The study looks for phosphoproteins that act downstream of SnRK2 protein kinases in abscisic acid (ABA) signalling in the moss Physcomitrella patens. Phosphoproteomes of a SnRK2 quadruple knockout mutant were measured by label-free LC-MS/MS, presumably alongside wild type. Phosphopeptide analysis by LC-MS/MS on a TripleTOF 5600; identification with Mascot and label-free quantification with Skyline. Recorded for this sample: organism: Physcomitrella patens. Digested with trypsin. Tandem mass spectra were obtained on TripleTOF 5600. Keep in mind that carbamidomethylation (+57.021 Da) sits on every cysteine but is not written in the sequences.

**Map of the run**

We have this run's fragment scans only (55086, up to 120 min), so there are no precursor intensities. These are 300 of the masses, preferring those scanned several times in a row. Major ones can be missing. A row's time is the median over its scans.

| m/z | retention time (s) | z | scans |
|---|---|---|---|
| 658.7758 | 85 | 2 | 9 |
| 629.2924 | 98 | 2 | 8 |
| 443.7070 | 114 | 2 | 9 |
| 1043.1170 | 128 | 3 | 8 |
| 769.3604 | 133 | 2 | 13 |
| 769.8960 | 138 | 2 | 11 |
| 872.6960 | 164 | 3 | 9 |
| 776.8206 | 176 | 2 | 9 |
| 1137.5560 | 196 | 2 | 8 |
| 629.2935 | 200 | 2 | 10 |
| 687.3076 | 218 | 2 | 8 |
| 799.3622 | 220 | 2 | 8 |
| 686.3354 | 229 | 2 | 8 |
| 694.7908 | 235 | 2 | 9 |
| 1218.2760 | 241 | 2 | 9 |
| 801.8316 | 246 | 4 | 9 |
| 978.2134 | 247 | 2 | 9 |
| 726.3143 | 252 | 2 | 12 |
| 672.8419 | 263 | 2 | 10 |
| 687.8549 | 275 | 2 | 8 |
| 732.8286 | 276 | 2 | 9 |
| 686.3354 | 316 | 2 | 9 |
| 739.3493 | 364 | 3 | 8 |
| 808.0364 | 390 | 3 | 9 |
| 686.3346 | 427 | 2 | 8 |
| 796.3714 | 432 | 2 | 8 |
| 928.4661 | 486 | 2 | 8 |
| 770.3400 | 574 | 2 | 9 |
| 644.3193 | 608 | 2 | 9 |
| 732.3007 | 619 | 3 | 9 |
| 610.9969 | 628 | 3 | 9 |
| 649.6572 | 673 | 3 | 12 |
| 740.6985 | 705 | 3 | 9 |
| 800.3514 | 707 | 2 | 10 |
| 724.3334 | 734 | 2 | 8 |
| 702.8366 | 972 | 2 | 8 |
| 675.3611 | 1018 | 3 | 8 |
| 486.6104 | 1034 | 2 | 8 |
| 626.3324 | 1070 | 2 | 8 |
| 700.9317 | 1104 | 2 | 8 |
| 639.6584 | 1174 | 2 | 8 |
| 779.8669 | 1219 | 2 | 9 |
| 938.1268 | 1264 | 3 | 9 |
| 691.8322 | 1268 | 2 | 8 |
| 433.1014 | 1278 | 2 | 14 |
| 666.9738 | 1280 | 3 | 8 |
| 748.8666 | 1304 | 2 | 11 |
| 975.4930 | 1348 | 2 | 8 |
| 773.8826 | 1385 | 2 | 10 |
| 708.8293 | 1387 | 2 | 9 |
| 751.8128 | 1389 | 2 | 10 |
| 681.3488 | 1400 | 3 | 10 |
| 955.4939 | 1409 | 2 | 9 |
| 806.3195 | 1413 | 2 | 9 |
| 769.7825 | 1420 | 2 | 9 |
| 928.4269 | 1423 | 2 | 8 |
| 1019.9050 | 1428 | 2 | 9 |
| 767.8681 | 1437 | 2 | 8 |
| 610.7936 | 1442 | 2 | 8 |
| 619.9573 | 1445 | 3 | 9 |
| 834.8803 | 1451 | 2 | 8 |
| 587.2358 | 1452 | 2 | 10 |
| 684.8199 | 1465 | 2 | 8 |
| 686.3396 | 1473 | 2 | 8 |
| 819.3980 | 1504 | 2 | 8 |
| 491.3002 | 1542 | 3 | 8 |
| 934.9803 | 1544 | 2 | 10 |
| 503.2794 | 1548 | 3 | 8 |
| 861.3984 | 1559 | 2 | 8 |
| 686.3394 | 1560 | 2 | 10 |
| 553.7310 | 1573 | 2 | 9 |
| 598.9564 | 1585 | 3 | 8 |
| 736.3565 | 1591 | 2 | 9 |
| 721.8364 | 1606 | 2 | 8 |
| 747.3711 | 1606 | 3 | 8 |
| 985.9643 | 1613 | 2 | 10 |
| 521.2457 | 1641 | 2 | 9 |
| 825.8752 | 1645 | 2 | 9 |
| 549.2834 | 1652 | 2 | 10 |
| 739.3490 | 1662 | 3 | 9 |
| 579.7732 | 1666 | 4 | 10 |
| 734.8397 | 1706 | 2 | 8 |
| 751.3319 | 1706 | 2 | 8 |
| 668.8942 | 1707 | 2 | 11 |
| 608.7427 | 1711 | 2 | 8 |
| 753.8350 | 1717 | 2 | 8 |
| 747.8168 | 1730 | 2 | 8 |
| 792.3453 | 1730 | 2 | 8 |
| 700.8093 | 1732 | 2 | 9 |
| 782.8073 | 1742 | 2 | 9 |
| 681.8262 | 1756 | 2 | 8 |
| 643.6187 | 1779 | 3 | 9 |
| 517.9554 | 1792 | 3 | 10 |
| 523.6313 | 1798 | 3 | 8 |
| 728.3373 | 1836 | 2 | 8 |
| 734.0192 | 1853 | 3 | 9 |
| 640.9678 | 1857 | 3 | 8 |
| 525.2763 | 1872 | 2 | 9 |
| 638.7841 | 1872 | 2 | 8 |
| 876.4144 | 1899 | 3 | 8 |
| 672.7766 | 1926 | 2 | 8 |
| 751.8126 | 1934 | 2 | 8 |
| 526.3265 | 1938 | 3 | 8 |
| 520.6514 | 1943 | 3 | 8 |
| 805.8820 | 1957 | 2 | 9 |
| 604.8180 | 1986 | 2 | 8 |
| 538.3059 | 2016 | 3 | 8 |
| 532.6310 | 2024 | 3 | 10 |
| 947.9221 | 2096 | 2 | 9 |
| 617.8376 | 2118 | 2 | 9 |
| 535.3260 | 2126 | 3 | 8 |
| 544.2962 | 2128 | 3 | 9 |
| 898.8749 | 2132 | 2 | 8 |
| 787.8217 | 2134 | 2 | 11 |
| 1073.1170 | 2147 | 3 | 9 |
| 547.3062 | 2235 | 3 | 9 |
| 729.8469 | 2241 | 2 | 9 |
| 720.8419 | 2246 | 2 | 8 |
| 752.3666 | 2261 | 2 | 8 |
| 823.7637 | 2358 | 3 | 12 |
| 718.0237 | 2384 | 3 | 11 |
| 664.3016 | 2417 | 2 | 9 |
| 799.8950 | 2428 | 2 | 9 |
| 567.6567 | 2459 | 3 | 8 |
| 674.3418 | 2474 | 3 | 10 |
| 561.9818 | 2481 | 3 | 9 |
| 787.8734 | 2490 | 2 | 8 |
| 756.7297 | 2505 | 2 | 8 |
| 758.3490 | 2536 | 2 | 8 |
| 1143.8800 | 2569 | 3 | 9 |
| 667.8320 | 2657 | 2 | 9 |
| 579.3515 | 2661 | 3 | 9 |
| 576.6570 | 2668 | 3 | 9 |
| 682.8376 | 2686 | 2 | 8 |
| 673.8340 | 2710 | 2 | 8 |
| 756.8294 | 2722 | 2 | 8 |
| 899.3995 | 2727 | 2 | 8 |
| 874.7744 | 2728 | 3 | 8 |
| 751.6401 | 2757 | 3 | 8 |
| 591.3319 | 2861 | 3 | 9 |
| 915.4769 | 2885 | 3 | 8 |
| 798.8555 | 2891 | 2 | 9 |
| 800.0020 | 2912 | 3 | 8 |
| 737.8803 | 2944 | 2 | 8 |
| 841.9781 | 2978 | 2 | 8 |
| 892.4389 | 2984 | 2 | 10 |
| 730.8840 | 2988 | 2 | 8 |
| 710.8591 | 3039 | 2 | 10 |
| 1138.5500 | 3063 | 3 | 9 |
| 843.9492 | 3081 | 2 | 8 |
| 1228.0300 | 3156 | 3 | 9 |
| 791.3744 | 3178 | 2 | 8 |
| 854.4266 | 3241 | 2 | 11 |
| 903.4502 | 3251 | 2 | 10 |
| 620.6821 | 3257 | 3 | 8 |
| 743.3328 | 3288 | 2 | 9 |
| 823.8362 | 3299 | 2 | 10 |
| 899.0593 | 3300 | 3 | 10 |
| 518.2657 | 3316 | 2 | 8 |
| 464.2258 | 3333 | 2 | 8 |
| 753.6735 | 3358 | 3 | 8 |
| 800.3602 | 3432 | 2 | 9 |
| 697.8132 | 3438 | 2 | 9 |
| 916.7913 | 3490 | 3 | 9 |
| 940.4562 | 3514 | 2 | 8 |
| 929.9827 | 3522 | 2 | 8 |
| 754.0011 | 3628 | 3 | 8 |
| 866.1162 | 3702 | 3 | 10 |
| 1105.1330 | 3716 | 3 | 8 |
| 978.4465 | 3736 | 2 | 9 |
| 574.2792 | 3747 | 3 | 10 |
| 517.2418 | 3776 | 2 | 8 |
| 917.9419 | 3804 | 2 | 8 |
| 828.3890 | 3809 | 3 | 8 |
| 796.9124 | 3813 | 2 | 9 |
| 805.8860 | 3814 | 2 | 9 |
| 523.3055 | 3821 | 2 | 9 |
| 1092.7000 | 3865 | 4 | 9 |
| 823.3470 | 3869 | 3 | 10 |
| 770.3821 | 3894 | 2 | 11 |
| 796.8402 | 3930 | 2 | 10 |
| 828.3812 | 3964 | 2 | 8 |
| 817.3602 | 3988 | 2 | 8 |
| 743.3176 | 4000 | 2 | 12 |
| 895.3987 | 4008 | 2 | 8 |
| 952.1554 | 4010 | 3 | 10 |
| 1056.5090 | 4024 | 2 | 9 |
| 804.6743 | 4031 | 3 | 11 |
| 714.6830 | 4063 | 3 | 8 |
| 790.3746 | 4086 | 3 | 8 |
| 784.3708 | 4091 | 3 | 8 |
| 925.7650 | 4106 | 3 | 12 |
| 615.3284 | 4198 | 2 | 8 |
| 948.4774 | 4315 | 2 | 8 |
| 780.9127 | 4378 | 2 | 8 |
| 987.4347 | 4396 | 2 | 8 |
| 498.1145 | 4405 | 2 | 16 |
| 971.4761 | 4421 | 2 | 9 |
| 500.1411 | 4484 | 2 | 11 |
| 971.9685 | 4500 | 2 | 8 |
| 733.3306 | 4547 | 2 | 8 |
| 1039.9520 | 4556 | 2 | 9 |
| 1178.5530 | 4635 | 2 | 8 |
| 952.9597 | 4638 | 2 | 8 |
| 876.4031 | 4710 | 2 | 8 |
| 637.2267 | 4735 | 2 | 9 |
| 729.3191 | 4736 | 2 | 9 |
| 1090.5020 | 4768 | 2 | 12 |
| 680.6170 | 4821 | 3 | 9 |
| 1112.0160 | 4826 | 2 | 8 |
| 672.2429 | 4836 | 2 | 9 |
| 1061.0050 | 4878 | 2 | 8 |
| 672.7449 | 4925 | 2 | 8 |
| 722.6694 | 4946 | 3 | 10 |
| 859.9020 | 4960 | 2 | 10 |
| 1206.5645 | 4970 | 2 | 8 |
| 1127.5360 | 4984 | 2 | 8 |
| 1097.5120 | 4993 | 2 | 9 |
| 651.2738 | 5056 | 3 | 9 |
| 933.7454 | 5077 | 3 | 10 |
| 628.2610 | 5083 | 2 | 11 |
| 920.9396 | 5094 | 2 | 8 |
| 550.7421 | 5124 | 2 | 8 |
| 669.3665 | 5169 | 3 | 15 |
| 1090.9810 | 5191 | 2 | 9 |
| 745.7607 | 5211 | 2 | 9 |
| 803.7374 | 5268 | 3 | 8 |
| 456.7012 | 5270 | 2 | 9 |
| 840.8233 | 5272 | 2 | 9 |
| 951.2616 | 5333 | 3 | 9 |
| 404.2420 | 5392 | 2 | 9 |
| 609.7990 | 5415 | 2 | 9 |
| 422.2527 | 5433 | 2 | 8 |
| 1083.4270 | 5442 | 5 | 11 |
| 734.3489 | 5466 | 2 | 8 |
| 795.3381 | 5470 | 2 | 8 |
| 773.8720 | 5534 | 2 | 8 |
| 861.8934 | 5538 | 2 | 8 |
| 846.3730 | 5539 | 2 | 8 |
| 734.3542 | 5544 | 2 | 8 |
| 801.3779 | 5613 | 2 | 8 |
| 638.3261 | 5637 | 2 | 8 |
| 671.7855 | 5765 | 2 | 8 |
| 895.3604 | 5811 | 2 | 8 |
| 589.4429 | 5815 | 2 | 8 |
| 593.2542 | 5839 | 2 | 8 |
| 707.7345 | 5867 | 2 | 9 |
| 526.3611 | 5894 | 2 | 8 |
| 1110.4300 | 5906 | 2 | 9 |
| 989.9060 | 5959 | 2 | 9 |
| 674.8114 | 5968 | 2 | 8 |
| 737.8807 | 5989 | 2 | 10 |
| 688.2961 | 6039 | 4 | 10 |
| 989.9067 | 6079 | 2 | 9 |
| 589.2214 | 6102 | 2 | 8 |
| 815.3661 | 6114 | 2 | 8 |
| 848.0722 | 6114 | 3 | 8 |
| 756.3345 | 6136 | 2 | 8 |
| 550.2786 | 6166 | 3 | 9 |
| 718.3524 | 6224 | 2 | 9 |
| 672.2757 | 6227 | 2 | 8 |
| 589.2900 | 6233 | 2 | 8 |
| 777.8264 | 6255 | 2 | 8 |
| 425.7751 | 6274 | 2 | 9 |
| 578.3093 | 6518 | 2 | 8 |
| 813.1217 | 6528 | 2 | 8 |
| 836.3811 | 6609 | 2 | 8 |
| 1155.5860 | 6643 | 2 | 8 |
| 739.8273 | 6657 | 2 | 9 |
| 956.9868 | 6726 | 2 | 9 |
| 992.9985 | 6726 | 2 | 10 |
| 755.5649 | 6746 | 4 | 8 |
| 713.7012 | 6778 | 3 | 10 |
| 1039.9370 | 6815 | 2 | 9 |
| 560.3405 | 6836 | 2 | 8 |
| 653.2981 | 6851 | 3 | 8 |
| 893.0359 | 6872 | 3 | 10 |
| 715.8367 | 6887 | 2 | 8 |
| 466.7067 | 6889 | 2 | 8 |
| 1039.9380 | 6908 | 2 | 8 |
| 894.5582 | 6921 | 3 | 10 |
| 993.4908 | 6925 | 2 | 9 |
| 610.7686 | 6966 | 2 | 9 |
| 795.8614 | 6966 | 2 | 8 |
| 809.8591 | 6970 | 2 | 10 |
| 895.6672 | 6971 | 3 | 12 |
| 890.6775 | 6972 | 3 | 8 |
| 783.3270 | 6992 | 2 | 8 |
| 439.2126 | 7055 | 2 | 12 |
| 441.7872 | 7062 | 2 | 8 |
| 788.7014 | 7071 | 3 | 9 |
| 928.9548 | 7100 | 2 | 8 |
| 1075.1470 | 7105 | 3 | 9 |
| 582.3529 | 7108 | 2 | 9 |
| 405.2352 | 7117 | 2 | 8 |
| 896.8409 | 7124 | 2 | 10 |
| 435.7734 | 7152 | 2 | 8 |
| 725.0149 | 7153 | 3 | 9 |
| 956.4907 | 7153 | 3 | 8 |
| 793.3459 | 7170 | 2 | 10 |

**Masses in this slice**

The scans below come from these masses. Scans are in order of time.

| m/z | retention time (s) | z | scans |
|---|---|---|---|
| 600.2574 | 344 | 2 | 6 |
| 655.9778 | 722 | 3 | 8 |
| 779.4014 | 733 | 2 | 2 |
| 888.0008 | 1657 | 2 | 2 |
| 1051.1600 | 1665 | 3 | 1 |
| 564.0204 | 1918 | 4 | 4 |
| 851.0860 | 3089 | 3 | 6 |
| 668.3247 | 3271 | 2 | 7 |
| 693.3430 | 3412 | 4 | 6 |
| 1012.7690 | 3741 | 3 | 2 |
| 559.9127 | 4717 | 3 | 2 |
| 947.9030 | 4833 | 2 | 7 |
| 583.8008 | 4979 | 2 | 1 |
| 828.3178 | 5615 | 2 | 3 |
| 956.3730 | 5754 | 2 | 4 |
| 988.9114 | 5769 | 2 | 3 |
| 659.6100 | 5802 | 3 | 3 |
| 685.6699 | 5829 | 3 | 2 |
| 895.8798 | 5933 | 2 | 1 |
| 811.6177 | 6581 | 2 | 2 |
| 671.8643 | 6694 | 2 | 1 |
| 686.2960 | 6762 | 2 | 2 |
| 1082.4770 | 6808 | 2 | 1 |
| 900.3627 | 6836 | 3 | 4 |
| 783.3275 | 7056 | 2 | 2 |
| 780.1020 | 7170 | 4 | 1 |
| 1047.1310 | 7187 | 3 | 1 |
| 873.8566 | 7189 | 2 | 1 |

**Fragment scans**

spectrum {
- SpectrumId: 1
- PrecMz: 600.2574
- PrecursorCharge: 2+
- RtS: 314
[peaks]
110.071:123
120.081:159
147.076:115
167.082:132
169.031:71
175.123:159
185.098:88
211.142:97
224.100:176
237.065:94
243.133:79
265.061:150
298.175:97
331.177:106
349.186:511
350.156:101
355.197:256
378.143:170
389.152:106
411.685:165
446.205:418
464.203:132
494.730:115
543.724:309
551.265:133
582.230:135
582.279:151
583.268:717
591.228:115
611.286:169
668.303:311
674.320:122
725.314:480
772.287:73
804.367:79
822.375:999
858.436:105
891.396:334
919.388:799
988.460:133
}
Assigned peaks: y_8 = 822.375; y_3 = 349.186; y_7 = 725.314; y_4-H2O = 446.205; y_9-H3PO4 = 891.396; y_6 = 668.303; y_10²⁺ = 543.724; b_3 = 378.143; y_5 = 611.286; y_8²⁺ = 411.685; imm F = 120.081; int. PS[Phospho] = 265.061; precursor-H3PO4²⁺ = 551.265; y_10-H3PO4 = 988.460; y_4 = 464.203; y_10-H3PO4²⁺ = 494.730; y_3-H2O = 331.177; b_2 = 211.142; int. PS[Phospho]-CO = 237.065; y_8-H2O = 804.367
ID: IPS[Phospho]PGGFDSSR, probability 0.99

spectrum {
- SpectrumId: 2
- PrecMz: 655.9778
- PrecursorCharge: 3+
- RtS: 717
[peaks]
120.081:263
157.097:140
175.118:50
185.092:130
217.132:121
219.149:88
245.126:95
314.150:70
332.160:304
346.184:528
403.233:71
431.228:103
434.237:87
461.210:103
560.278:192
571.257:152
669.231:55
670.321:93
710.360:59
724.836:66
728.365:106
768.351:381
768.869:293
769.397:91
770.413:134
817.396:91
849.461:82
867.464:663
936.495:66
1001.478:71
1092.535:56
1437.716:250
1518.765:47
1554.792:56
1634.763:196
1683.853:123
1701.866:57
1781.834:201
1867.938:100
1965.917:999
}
Assigned peaks: precursor = 1965.917; y_8 = 867.464; y_3 = 346.184; y_14²⁺ = 768.351; b_3 = 332.160; imm F = 120.081; y_14-H3PO4 = 1437.716; y_16 = 1781.834; y_15 = 1634.763; y_5 = 560.278; a_2 = 157.097; y_7 = 770.413; b_2 = 185.092; y_16-H3PO4 = 1683.853; int. PF-CO = 217.132; b_4 = 431.228; y_4 = 461.210; int. PF = 245.126; y_8²⁺ = 434.237; y_8-H2O = 849.461; b_10-H3PO4 = 1001.478; a_4 = 403.233; b_3-H2O = 314.150; y_13²⁺ = 724.836; y_9-H3PO4 = 936.495; y_1 = 175.118
ID: SPFVSNGSRS[Phospho]PPLVDGNR, probability 0.85 or SPFVSNGS[Phospho]RSPPLVDGNR, probability 0.10
Too few site-determining ions to place the modification firmly.

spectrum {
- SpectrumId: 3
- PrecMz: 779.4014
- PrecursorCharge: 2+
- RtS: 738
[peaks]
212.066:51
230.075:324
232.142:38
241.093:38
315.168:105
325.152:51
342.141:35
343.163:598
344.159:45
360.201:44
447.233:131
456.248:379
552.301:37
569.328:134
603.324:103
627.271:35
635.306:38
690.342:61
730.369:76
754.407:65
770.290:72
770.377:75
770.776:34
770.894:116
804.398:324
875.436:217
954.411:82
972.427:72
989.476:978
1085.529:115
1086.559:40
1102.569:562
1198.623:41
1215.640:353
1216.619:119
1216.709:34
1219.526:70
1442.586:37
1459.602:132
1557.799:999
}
Assigned peaks: precursor = 1557.799; y_11 = 989.476; b_3 = 343.163; y_12 = 1102.569; b_4 = 456.248; y_13 = 1215.640; b_2 = 230.075; y_9 = 804.398; y_10 = 875.436; b_5 = 569.328; y_5 = 447.233; precursor-NH3²⁺ = 770.894; y_12-NH3 = 1085.529; a_3 = 315.168; y_7 = 603.324; b_7 = 754.407; y_8 = 690.342; b_2-H2O = 212.066; b_3-H2O = 325.152; y_4 = 360.201; b_12 = 1198.623; y_2 = 232.142; b_5-NH3 = 552.301
ID: DNIIINANSGVSGAGR, probability 0.99

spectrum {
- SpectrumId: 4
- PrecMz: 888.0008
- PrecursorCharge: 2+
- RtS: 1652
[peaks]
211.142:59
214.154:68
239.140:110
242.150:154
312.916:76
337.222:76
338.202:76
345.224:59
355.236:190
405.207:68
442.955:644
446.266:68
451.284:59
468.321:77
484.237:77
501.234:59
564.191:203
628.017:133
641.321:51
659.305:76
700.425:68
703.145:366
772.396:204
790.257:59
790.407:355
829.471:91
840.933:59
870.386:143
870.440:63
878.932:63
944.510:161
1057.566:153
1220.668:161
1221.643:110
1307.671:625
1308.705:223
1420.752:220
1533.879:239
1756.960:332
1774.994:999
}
Assigned peaks: precursor = 1774.994; y_11 = 1307.671; y_13 = 1533.879; y_12 = 1420.752; b_3 = 355.236; y_8 = 944.510; y_10 = 1220.668; b_2 = 242.150; b_9-H2O = 1057.566; y_7 = 829.471; b_4 = 468.321; b_3-H2O = 337.222; b_3-NH3 = 338.202; y_6 = 700.425; a_2 = 214.154; y_3 = 345.224; b_4-NH3 = 451.284
ID: QILISYLDEEILVAR, probability 0.99

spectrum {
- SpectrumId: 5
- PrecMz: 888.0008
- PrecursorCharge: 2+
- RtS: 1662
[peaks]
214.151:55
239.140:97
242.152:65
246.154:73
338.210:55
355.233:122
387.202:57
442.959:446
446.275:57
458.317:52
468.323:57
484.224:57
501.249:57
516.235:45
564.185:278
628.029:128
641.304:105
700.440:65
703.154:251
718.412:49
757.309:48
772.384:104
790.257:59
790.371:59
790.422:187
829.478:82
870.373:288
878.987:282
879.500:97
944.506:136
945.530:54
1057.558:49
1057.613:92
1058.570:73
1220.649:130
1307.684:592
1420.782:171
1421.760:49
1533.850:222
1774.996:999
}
The same precursor as scan 4 and at about the same time. The peaks in common include that scan's b_4, y_6, y_7, y_8, y_10, y_11, y_12 and y_13.
Assigned peaks: precursor = 1774.996; y_11 = 1307.684; precursor-H2O²⁺ = 878.987; y_13 = 1533.850; y_12 = 1420.782; y_8 = 944.506; y_10 = 1220.649; b_3 = 355.233; precursor-NH3²⁺ = 879.500; y_7 = 829.478; y_2 = 246.154; b_2 = 242.152; y_6 = 700.440; b_4 = 468.323; b_3-NH3 = 338.210; y_4 = 458.317; b_9-H2O = 1057.558; b_6 = 718.412
ID: QILISYLDEEILVAR, probability 0.99

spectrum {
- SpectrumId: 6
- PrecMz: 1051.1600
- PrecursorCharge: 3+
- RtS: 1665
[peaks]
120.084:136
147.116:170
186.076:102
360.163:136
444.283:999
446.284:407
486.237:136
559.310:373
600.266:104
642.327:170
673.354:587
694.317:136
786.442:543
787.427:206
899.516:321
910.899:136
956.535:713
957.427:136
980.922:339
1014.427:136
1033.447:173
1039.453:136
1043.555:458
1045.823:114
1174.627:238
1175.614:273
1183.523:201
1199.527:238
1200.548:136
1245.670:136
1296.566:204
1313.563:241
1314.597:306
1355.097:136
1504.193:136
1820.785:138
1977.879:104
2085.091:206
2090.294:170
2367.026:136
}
Assigned peaks: y_4 = 444.283; y_9 = 956.535; y_6 = 673.354; y_7 = 786.442; y_10 = 1043.555; y_5 = 559.310; y_8 = 899.516; b_17 = 1313.563; b_16 = 1199.527; y_11 = 1174.627; b_17-NH3 = 1296.566; y_1 = 147.116; b_9 = 642.327; b_7 = 486.237; y_12 = 1245.670; b_23 = 1977.879
ID: AAGASGAGVGGEEGGANPFDFSAMSGLLNDPSIK, probability 0.90

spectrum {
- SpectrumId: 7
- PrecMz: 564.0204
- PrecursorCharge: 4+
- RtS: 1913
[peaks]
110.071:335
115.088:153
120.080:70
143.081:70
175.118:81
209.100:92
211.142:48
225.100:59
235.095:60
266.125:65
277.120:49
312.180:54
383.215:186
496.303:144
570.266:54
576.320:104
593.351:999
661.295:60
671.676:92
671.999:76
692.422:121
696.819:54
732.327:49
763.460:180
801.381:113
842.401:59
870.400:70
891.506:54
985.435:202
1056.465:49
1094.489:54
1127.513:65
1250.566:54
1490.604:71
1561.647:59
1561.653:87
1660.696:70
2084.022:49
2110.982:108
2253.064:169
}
Assigned peaks: y_5 = 593.351; imm H = 110.071; y_3 = 383.215; y_7 = 763.460; precursor = 2253.064; a_2 = 115.088; y_4 = 496.303; y_6 = 692.422; y_18 = 2110.982; y_5-NH3 = 576.320; y_1 = 175.118; b_13 = 1490.604; b_15 = 1660.696; imm F = 120.080; b_2 = 143.081; int. HQ = 266.125; b_11-H3PO4 = 1127.513; b_14 = 1561.647; y_8 = 891.506; y_2 = 312.180; b_13-H3PO4²⁺ = 696.819; b_14-H3PO4²⁺ = 732.327; y_19-H3PO4 = 2084.022; int. PL = 211.142
ID: AADS[Phospho]PARDFVDHQAVPLAHR, probability 0.99

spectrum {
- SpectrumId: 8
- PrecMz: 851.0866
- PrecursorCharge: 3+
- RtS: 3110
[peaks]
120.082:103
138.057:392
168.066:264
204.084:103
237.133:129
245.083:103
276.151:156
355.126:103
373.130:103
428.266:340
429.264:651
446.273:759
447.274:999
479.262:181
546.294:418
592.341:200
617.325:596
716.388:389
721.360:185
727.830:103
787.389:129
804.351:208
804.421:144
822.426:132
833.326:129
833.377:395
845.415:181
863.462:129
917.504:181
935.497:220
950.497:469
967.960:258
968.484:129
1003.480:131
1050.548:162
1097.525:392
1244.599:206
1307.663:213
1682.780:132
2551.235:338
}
Assigned peaks: y_6 = 617.325; y_9 = 950.497; y_5 = 546.294; y_10 = 1097.525; y_7 = 716.388; precursor = 2551.235; b_16²⁺ = 967.960; b_11 = 1307.663; y_11 = 1244.599; b_5 = 592.341; b_8-H2O = 917.504; b_4 = 479.262; precursor-NH3³⁺ = 845.415; b_9 = 1050.548; y_2 = 276.151; b_7-H2O = 804.421; b_7 = 822.426; b_17²⁺ = 1003.480; y_8 = 863.462; b_2 = 237.133; imm F = 120.082
ID: HVEIIETIDEQFM[Oxidation]SFVAGNVEK, probability 0.99

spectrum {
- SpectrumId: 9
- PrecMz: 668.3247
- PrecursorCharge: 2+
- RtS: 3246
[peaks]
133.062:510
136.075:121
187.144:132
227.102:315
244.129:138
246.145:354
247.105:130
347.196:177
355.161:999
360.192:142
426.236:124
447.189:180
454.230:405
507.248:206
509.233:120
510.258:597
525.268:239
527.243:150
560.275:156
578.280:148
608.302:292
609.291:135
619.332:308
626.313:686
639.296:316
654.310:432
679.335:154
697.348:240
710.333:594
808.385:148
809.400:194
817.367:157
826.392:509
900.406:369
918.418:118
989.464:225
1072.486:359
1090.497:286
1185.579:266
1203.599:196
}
Assigned peaks: int. PEQ = 355.161; b_6 = 626.313; y_4 = 510.258; y_6 = 710.333; y_1 = 133.062; b_8 = 826.392; int. PEQVAE = 654.310; int. PEQV = 454.230; b_10-H2O = 1072.486; y_2 = 246.145; y_5 = 639.296; int. PE = 227.102; b_6-H2O = 608.302; b_10 = 1090.497; b_11-H2O = 1185.579; b_7 = 697.348; int. PEQVA = 525.268; b_9 = 989.464; b_11 = 1203.599; y_7 = 809.400; y_3 = 347.196; b_7-H2O = 679.335; b_5 = 527.243; b_8-H2O = 808.385; b_6-NH3 = 609.291; imm Y = 136.075; b_5-H2O = 509.233
ID: ATPEQVAEYTLN, probability 0.99

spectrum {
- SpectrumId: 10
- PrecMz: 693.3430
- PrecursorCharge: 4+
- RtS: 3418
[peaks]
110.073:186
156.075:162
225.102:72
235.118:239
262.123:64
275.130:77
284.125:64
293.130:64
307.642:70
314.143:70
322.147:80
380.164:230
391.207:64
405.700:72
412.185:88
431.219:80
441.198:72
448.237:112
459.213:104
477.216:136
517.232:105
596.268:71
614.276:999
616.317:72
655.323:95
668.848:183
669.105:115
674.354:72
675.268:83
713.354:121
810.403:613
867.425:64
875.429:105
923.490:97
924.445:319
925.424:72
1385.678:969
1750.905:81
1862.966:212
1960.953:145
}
Assigned peaks: y_5 = 614.276; precursor²⁺ = 1385.678; y_7 = 810.403; b_17²⁺ = 924.445; int. PH = 235.118; y_3 = 380.164; b_18-H3PO4 = 1862.966; imm H = 110.073; precursor-H3PO4⁴⁺ = 668.848; y_1 = 156.075; b_18 = 1960.953; y_6 = 713.354; precursor-H3PO4⁴⁺ isotope = 669.105; y_4 = 517.232; int. PHSH = 459.213; y_8 = 923.490; b_4-H3PO4 = 412.185; y_7²⁺ = 405.700; y_5-H2O = 596.268; y_5²⁺ = 307.642; b_3-H3PO4 = 284.125; y_2 = 293.130; int. PVGH = 391.207; b_16²⁺ = 867.425
ID: VDS[Phospho]QSSLKPVGHGITFNLPVPHSHH, probability 0.50 or VDSQSSLKPVGHGIT[Phospho]FNLPVPHSHH, probability 0.15 or VDSQSS[Phospho]LKPVGHGITFNLPVPHSHH, probability 0.15 or VDSQS[Phospho]SLKPVGHGITFNLPVPHSHH, probability 0.10
Too few site-determining ions to place the modification firmly.

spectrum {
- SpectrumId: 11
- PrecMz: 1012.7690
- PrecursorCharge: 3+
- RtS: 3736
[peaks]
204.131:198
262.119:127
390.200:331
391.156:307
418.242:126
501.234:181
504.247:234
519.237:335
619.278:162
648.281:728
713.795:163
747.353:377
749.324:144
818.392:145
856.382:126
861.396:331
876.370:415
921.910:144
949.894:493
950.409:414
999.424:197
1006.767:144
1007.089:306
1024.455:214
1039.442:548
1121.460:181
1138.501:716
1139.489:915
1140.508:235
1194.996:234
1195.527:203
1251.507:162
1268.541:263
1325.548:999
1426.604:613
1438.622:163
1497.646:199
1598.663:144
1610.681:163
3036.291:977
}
Assigned peaks: y_12 = 1325.548; precursor = 3036.291; y_10 = 1139.489; y_6 = 648.281; b_9 = 1138.501; y_13 = 1426.604; b_8 = 1039.442; y_18²⁺ = 949.894; b_7 = 876.370; y_7 = 747.353; y_5 = 519.237; y_4 = 390.200; y_8 = 861.396; b_3 = 391.156; precursor-NH3³⁺ = 1007.089; y_11 = 1268.541; b_4 = 504.247; y_9 = 1024.455; b_10 = 1195.527; y_14 = 1497.646; y_2 = 204.131; y_19²⁺ = 999.424; y_5-H2O = 501.234; b_9-NH3 = 1121.460; y_13²⁺ = 713.795; b_12 = 1438.622; b_14 = 1610.681; y_11-NH3 = 1251.507; b_5 = 619.278; y_14²⁺ = 749.324; precursor-H2O³⁺ = 1006.767; y_15 = 1598.663; b_2 = 262.119
ID: NFELDQEYVGNETATGEDYNVEEGEGK, probability 0.99

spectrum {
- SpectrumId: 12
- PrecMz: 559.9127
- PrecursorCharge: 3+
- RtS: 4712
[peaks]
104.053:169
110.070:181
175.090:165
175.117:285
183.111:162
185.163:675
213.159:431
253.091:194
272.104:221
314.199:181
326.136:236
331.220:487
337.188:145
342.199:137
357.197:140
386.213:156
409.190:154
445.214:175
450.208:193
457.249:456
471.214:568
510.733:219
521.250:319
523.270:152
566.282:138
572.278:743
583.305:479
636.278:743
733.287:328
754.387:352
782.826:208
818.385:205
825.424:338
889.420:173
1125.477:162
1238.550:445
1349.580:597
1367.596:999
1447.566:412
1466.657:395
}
Assigned peaks: y_12-H3PO4 = 1367.596; a_2 = 185.163; y_8²⁺ = 471.214; y_2 = 331.220; y_4 = 583.305; y_11-H3PO4 = 1238.550; b_2 = 213.159; y_12-H2O = 1447.566; y_13-H3PO4 = 1466.657; y_12²⁺ = 733.287; y_1 = 175.117; y_13²⁺ = 782.826; int. DH = 253.091; y_2-NH3 = 314.199; imm H = 110.070; y_10-H3PO4 = 1125.477; y_4-NH3 = 566.282; b_3 = 342.199
ID: IVEIS[Phospho]DGEGDHDRR, probability 0.99

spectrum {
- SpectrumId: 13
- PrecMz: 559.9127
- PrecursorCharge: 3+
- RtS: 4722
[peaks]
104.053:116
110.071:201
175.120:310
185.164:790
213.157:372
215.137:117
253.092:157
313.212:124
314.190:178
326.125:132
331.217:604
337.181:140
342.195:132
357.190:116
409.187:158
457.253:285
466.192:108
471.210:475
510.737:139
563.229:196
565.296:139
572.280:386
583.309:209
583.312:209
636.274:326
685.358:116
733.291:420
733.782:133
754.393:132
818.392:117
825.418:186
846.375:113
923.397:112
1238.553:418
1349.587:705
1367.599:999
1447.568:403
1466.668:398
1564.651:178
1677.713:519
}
The same precursor as scan 12 and at about the same time. Shared peaks include scan 12's b_2, y_1, y_2, y_4, y_8²⁺ and y_12²⁺.
Assigned peaks: y_12-H3PO4 = 1367.599; a_2 = 185.164; y_2 = 331.217; y_8²⁺ = 471.210; y_12²⁺ = 733.291; y_11-H3PO4 = 1238.553; y_12-H2O = 1447.568; y_13-H3PO4 = 1466.668; b_2 = 213.157; y_1 = 175.120; y_4 = 583.309; imm H = 110.071; y_10-H3PO4²⁺ = 563.229; y_2-NH3 = 314.190; y_13 = 1564.651; int. DH = 253.092; y_4-H2O = 565.296; y_2-H2O = 313.212; y_8-H2O = 923.397
ID: IVEIS[Phospho]DGEGDHDRR, probability 0.99

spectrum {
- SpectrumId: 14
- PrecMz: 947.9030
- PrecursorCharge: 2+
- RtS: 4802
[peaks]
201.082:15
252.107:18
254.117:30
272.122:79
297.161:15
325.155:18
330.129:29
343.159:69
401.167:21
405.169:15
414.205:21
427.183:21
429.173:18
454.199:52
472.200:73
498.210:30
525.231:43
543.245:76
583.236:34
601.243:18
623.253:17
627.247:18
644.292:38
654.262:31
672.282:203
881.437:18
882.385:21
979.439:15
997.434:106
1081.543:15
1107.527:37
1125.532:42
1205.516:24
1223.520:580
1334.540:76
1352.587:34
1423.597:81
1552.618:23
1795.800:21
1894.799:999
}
Assigned peaks: precursor = 1894.799; y_11 = 1223.520; b_7 = 672.282; y_9 = 997.434; y_13 = 1423.597; b_3 = 272.122; y_12-H2O = 1334.540; b_6 = 543.245; b_5 = 472.200; b_4 = 343.159; b_5-H2O = 454.199; b_6-H2O = 525.231; y_11-H3PO4 = 1125.532; a_7 = 644.292; y_12 = 1352.587; b_7-H2O = 654.262; b_3-H2O = 254.117; int. EAE = 330.129; y_11-H2O = 1205.516; y_14 = 1552.618; int. AEAE = 401.167; int. EAEP = 427.183; b_4-H2O = 325.155
ID: EAAAEAEPEPTTDATS[Phospho]PK, probability 0.75 or EAAAEAEPEPTTDAT[Phospho]SPK, probability 0.10 or none of these, probability 0.15
Too few site-determining ions to place the modification firmly.

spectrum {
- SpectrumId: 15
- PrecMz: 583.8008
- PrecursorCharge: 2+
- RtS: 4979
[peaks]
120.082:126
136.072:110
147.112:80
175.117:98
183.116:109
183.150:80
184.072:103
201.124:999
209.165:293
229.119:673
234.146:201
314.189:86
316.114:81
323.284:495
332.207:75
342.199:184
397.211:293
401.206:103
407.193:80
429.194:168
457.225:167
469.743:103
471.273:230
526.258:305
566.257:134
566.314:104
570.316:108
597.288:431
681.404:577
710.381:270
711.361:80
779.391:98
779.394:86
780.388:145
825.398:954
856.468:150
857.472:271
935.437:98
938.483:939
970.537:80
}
Assigned peaks: a_2 = 201.124; y_7 = 825.398; y_8 = 938.483; b_2 = 229.119; y_5 = 597.288; y_4 = 526.258; y_3 = 397.211; y_6 = 710.381; y_2 = 234.146; b_3 = 342.199; b_4 = 457.225; b_5 = 570.316; y_8²⁺ = 469.743; y_1 = 147.112
ID: DLLDLAEYSK, probability 0.99

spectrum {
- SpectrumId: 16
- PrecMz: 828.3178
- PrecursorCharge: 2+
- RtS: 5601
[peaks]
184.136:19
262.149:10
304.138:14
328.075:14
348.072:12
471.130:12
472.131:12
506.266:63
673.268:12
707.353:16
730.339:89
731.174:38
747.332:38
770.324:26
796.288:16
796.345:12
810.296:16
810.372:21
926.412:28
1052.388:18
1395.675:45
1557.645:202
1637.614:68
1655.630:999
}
Assigned peaks: precursor = 1655.630; y_4 = 506.266; y_7 = 926.412; b_10-H3PO4 = 1052.388; y_5 = 673.268; y_2 = 262.149
ID: SSGS[Phospho]PM[Oxidation]SPRS[Phospho]PFSR, probability 0.30 or S[Phospho]SGSPM[Oxidation]SPRS[Phospho]PFSR, probability 0.20 or SSGSPM[Oxidation]S[Phospho]PRS[Phospho]PFSR, probability 0.20 or SS[Phospho]GSPM[Oxidation]SPRS[Phospho]PFSR, probability 0.15 or none of these, probability 0.15
Too few site-determining ions to place the modification firmly.

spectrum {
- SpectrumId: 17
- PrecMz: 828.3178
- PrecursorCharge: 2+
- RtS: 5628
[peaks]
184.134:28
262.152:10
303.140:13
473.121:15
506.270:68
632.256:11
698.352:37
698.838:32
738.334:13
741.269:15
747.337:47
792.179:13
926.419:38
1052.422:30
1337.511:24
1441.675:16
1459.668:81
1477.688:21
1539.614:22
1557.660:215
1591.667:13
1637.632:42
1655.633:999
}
Assigned peaks: precursor = 1655.633; y_4 = 506.270; y_7 = 926.419; y_10 = 1337.511; b_13²⁺ = 741.269; y_2 = 262.152
ID: SSGSPM[Oxidation]S[Phospho]PRS[Phospho]PFSR, probability 0.70 or SSGS[Phospho]PM[Oxidation]SPRS[Phospho]PFSR, probability 0.10 or S[Phospho]SGSPM[Oxidation]SPRS[Phospho]PFSR, probability 0.05 or none of these, probability 0.15
Too few site-determining ions to place the modification firmly.

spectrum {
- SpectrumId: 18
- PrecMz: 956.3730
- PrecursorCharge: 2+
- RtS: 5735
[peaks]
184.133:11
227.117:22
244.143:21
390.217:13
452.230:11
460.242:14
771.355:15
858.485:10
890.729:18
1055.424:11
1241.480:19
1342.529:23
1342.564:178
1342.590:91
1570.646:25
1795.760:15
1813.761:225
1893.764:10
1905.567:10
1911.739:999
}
Assigned peaks: precursor = 1911.739; y_14-H3PO4 = 1570.646; b_2-NH3 = 227.117; b_2 = 244.143; y_11 = 1241.480; y_4 = 452.230; y_9 = 1055.424
ID: SRPS[Phospho]YGEEESEEGGYR, probability 0.80 or SRPSY[Phospho]GEEESEEGGYR, probability 0.05 or none of these, probability 0.15
Too few site-determining ions to place the modification firmly.

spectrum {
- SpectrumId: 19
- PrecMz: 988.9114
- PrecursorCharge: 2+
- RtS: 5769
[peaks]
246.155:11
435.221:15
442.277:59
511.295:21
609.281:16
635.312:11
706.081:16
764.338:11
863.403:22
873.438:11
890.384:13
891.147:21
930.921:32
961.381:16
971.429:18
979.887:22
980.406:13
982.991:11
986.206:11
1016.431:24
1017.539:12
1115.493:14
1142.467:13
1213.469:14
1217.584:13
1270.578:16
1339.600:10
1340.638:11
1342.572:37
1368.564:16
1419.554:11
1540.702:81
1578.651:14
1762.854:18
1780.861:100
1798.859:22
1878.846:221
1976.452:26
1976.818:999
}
Assigned peaks: precursor = 1976.818; y_4 = 442.277; b_9 = 1016.431; y_8-H3PO4 = 863.403; precursor-H2O²⁺ = 979.887; y_5-H3PO4 = 511.295; y_5 = 609.281; y_8 = 961.381; b_12-H3PO4 = 1270.578; b_12 = 1368.564; b_4 = 435.221; y_10 = 1213.469; y_10-H3PO4 = 1115.493; precursor-NH3²⁺ = 980.406; b_11-H3PO4 = 1142.467; y_2 = 246.155; b_6 = 635.312; b_7 = 764.338
ID: ASLYEAEHDGS[Phospho]KS[Phospho]PVAR, probability 0.99

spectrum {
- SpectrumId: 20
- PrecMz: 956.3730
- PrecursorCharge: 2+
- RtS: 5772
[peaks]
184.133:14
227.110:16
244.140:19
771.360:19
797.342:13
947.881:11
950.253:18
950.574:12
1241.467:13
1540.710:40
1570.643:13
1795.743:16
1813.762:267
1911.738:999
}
Assigned peaks: precursor = 1911.738; b_2 = 244.140; b_2-NH3 = 227.110; y_14-H3PO4 = 1570.643; y_7 = 797.342; y_11 = 1241.467
ID: SRPS[Phospho]YGEEESEEGGYR, probability 0.50 or SRPSY[Phospho]GEEESEEGGYR, probability 0.05 or none of these, probability 0.45
Too few site-determining ions to place the modification firmly.

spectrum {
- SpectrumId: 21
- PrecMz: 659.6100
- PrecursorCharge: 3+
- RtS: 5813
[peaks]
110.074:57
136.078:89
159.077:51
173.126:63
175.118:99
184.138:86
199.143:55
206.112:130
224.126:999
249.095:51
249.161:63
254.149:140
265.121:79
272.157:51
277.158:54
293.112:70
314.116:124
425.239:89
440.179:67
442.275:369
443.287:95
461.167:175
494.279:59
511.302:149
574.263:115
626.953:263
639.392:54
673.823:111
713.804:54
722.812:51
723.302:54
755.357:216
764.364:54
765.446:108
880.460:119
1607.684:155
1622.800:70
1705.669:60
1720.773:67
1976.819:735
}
Assigned peaks: precursor = 1976.819; y_4 = 442.275; precursor-H3PO4³⁺ = 626.953; y_14-H3PO4 = 1607.684; y_5-H3PO4 = 511.302; b_3-H2O = 254.149; y_1 = 175.118; imm Y = 136.078; y_15-H3PO4 = 1720.773; y_14 = 1705.669; imm H = 110.074; y_6-H3PO4 = 639.392; y_13-H3PO4²⁺ = 722.812; b_2 = 159.077; b_3 = 272.157
ID: ASLYEAEHDGS[Phospho]KS[Phospho]PVAR, probability 0.90

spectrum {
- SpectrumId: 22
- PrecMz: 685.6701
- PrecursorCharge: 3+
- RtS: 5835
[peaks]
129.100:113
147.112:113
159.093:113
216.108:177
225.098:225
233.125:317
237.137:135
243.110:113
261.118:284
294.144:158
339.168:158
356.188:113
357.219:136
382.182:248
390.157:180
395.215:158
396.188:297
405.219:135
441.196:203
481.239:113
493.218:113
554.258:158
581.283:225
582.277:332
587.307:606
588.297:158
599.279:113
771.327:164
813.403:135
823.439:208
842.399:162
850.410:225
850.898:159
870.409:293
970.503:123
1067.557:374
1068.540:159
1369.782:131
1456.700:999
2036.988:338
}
Assigned peaks: y_12 = 1456.700; y_5 = 587.307; y_9 = 1067.557; b_5-NH3 = 582.277; b_4-NH3 = 396.188; b_2-H2O = 225.098; b_5-H2O = 581.283; y_14²⁺ = 850.410; y_7 = 823.439; b_7-NH3 = 842.399; b_3-NH3 = 339.168; y_3-H2O = 357.219; int. HV = 237.137; y_8 = 970.503; y_1 = 147.112; imm W = 159.093; b_2 = 243.110; b_3 = 356.188
ID: QNLGWPYEPFHVPDEVK, probability 0.99

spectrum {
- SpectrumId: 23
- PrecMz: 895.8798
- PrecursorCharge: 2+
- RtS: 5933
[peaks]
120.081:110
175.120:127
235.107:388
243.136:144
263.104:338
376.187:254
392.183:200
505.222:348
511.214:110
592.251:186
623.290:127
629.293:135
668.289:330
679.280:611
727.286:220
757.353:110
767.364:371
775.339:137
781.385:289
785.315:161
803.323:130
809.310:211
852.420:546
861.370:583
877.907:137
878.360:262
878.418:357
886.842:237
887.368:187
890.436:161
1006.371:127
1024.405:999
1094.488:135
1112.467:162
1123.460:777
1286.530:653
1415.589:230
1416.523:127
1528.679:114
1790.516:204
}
Assigned peaks: y_8 = 1024.405; y_9 = 1123.460; y_10 = 1286.530; y_5 = 679.280; a_2 = 235.107; b_6 = 767.364; b_4 = 505.222; b_2 = 263.104; b_5 = 668.289; b_3 = 376.187; y_11 = 1415.589; int. EYV = 392.183; precursor-NH3²⁺ = 887.368; y_4 = 592.251; b_9 = 1112.467; int. LE = 243.136; b_9-H2O = 1094.488; y_1 = 175.120; y_8-H2O = 1006.371; y_12 = 1528.679; imm F = 120.081
ID: DFLEYVESESCEQR, probability 0.99

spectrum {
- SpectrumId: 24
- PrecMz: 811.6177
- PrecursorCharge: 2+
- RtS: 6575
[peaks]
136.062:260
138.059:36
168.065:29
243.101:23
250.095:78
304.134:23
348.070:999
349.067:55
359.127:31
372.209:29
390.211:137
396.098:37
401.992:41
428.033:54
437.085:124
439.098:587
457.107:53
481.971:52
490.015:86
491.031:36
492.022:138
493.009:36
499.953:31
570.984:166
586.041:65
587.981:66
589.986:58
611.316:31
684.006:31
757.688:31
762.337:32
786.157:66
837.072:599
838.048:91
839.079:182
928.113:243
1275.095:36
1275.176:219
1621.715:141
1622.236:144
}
Assigned peaks: none
ID: unassigned

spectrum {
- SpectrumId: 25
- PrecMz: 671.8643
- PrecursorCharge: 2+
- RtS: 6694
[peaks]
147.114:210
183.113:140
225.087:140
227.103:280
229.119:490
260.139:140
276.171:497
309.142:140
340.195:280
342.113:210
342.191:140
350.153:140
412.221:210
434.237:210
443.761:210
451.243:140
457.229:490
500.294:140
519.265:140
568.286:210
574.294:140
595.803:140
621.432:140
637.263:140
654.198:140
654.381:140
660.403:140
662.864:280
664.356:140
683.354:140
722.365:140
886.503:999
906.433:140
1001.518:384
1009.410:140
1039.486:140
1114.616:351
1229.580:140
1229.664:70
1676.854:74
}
Assigned peaks: y_7 = 886.503; b_2 = 229.119; b_4 = 457.229; y_8 = 1001.518; y_9 = 1114.616; int. PE = 227.103; precursor-H2O²⁺ = 662.864; y_1 = 147.114; y_3 = 434.237; y_7²⁺ = 443.761; y_5 = 660.403; y_10 = 1229.664
ID: LDLDPELITWK, probability 0.99

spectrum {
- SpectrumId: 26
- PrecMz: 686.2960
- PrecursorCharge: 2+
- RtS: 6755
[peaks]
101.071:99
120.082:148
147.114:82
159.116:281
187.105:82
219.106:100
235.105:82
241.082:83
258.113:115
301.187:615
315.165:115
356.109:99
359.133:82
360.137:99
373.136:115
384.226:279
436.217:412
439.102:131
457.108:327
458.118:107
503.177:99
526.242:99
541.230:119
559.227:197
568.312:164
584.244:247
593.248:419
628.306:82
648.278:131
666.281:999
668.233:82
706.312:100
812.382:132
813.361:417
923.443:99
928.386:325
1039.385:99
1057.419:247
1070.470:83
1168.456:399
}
Assigned peaks: y_6 = 666.281; y_3 = 301.187; y_10²⁺ = 593.248; y_7 = 813.361; b_10 = 1168.456; y_8 = 928.386; a_2 = 159.116; y_4-H3PO4 = 384.226; y_10-H2O²⁺ = 584.244; y_9 = 1057.419; b_5 = 559.227; y_6-H3PO4 = 568.312; imm F = 120.082; y_6-H2O = 648.278; b_5-H2O = 541.230; b_3 = 315.165; int. QED = 373.136; b_6 = 706.312; imm Q = 101.071; b_10-H3PO4 = 1070.470; b_2 = 187.105; y_1 = 147.114
ID: SVQEDFPST[Phospho]PGK, probability 0.95

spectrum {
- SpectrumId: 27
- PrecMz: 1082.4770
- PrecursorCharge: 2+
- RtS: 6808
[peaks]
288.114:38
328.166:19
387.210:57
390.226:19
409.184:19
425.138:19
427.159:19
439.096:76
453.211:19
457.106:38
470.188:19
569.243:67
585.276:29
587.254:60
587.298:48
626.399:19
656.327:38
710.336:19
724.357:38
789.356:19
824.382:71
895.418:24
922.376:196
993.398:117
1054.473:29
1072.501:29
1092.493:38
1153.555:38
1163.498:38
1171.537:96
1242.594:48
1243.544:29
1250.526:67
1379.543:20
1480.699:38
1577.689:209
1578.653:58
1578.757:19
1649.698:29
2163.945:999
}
Assigned peaks: precursor = 2163.945; y_15 = 1577.689; y_8 = 922.376; y_9 = 993.398; b_12 = 1171.537; y_8-H3PO4 = 824.382; y_12 = 1250.526; b_13 = 1242.594; y_10 = 1092.493; b_12-H2O = 1153.555; y_11 = 1163.498; b_11-H2O = 1054.473; y_9-H3PO4 = 895.418; b_17-H2O = 1578.757; y_15²⁺ = 789.356
ID: EVSEAAPTESAVAPAADT[Phospho]PDR, probability 0.90

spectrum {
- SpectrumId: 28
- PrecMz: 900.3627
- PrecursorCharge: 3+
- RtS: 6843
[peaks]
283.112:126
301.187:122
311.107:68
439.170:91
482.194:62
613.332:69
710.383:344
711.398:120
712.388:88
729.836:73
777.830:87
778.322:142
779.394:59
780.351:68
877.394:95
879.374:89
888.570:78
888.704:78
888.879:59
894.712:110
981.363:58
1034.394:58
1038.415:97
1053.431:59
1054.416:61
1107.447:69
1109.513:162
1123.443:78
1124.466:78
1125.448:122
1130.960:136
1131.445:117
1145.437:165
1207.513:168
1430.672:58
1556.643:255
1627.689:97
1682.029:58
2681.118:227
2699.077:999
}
Assigned peaks: precursor = 2699.077; y_26²⁺ = 1130.960; a_2 = 283.112; y_3 = 301.187; y_23²⁺ = 1038.415; b_3 = 439.170; b_2 = 311.107
ID: M[Oxidation]YQGAGGDMDGAMDDDAPAPSGGSGAGPK, probability 0.60 or none of these, probability 0.40

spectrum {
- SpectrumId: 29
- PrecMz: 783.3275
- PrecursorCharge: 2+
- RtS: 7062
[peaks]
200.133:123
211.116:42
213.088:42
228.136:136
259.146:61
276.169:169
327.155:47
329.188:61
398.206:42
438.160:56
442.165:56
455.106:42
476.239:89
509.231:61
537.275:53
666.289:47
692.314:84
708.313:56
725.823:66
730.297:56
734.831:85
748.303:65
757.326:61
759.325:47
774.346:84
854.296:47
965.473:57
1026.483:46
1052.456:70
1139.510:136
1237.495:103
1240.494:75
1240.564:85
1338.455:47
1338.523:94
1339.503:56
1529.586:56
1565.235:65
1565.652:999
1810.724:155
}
Assigned peaks: precursor = 1565.652; y_2 = 276.169; y_11-H3PO4 = 1139.510; b_2 = 228.136; y_11 = 1237.495; y_12 = 1338.523; y_4 = 476.239; y_12-H3PO4 = 1240.564; y_6 = 692.314; y_10-H3PO4 = 1052.456; b_3 = 329.188; y_2-NH3 = 259.146; b_4-H2O = 398.206
ID: NLTSSGS[Phospho]FSEAETR, probability 0.45 or NLTSS[Phospho]GSFSEAETR, probability 0.25 or NLTSSGSFS[Phospho]EAETR, probability 0.10 or NLTS[Phospho]SGSFSEAETR, probability 0.05
Too few site-determining ions to place the modification firmly.

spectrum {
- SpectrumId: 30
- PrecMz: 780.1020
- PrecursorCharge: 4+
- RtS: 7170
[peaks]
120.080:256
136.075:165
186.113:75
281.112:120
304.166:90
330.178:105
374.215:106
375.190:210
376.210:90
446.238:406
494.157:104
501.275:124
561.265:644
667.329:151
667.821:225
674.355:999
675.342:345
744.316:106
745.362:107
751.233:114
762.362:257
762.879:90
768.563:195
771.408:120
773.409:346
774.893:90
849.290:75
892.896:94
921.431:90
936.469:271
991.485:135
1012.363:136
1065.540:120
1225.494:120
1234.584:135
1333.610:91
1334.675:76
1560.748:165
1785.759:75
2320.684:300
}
Assigned peaks: y_6 = 674.355; y_5 = 561.265; y_4 = 446.238; y_7 = 773.409; y_8 = 936.469; b_7 = 762.362; imm F = 120.080; imm Y = 136.075; b_10 = 991.485; y_9 = 1065.540; b_3-H2O = 330.178; y_15²⁺ = 892.896; b_13 = 1333.610; y_2 = 304.166
ID: VTFLDGETGAENVVECSDEEYVLDAAER, probability 0.90

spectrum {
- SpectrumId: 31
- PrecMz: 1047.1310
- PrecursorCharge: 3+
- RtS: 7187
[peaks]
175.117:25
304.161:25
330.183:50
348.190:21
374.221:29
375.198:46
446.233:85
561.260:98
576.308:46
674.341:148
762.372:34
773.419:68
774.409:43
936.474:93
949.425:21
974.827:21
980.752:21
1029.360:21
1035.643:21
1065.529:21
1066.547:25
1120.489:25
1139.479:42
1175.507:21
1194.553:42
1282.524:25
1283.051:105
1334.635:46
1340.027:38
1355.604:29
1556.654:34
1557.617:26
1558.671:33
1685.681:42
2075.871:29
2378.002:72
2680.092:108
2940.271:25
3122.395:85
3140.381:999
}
Relative to scan 30, this peptide measures about 21.99 Da heavier. The peaks in common include scan 30's b_7, y_2, y_4, y_5, y_6, y_7, y_8 and y_9. Shifted by that mass: scan 30's b_13 to 1355.604.
Assigned peaks: y_6 = 674.341; y_5 = 561.260; y_8 = 936.474; y_4 = 446.233; y_21 = 2378.002; y_7 = 773.419; b_3-H2O = 330.183; y_3 = 375.198; b_5 = 576.308; y_10 = 1194.553; y_14 = 1685.681; y_24²⁺ = 1340.027; b_7 = 762.372; y_13 = 1556.654; b_13 = 1355.604; y_23²⁺ = 1282.524; y_1 = 175.117; y_2 = 304.161; y_9 = 1065.529; b_3 = 348.190
ID: VTFLDGETGAENVVECSDEEYVLDAAER + a sodium ion in place of a proton (+21.982 Da) (site open), probability 0.90

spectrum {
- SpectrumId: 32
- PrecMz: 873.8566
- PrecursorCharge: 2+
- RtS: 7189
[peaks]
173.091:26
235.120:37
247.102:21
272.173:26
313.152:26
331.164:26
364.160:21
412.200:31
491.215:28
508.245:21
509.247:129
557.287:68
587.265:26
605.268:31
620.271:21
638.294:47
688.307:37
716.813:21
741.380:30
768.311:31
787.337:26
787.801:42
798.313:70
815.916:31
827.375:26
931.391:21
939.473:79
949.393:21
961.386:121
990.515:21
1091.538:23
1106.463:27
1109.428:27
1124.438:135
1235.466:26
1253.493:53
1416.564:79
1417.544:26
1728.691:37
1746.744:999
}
Assigned peaks: y_9 = 1124.438; y_5 = 509.247; y_8 = 961.386; y_11 = 1416.564; y_7 = 798.313; y_10 = 1253.493; y_6 = 638.294; y_13²⁺ = 787.801; y_4 = 412.200; b_6-H2O = 605.268; b_7-H2O = 768.311; b_9 = 1109.428; b_2 = 173.091; b_4-H2O = 313.152; b_4 = 331.164; y_10-H2O = 1235.466; b_8-H2O = 931.391; int. EPH = 364.160; y_6-H2O = 620.271; b_8 = 949.393
ID: TAGTYEYYCEPHQGA, probability 0.99

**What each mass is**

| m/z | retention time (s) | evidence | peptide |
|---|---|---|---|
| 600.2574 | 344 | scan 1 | IPS[Phospho]PGGFDSSR |
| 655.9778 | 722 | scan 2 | SPFVSNGSRS[Phospho]PPLVDGNR (site uncertain) |
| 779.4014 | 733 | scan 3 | DNIIINANSGVSGAGR |
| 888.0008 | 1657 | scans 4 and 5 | QILISYLDEEILVAR |
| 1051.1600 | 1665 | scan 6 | AAGASGAGVGGEEGGANPFDFSAMSGLLNDPSIK |
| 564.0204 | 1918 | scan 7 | AADS[Phospho]PARDFVDHQAVPLAHR |
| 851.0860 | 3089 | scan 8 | HVEIIETIDEQFM[Oxidation]SFVAGNVEK |
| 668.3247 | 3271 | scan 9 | ATPEQVAEYTLN |
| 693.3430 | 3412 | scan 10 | VDS[Phospho]QSSLKPVGHGITFNLPVPHSHH (site uncertain) |
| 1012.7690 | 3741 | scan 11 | NFELDQEYVGNETATGEDYNVEEGEGK |
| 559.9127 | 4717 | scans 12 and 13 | IVEIS[Phospho]DGEGDHDRR |
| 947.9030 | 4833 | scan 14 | EAAAEAEPEPTTDATS[Phospho]PK (site uncertain) |
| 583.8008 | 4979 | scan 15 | DLLDLAEYSK |
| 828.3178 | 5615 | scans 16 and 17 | SSGSPM[Oxidation]S[Phospho]PRS[Phospho]PFSR (uncertain) |
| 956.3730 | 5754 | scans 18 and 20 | SRPS[Phospho]YGEEESEEGGYR (site uncertain) |
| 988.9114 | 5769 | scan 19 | ASLYEAEHDGS[Phospho]KS[Phospho]PVAR |
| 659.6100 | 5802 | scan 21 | ASLYEAEHDGS[Phospho]KS[Phospho]PVAR |
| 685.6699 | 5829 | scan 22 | QNLGWPYEPFHVPDEVK |
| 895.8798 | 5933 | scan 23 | DFLEYVESESCEQR |
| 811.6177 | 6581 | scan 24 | no label |
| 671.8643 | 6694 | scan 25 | LDLDPELITWK |
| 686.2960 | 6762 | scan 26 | SVQEDFPST[Phospho]PGK |
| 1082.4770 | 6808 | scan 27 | EVSEAAPTESAVAPAADT[Phospho]PDR |
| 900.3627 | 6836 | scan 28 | M[Oxidation]YQGAGGDMDGAMDDDAPAPSGGSGAGPK (uncertain) |
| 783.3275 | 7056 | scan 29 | NLTSSGS[Phospho]FSEAETR (site uncertain) |
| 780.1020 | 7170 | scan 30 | VTFLDGETGAENVVECSDEEYVLDAAER |
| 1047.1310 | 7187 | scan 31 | VTFLDGETGAENVVECSDEEYVLDAAER, carrying a sodium ion in place of a proton (+21.982 Da) at an undetermined site |
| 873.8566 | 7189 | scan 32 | TAGTYEYYCEPHQGA |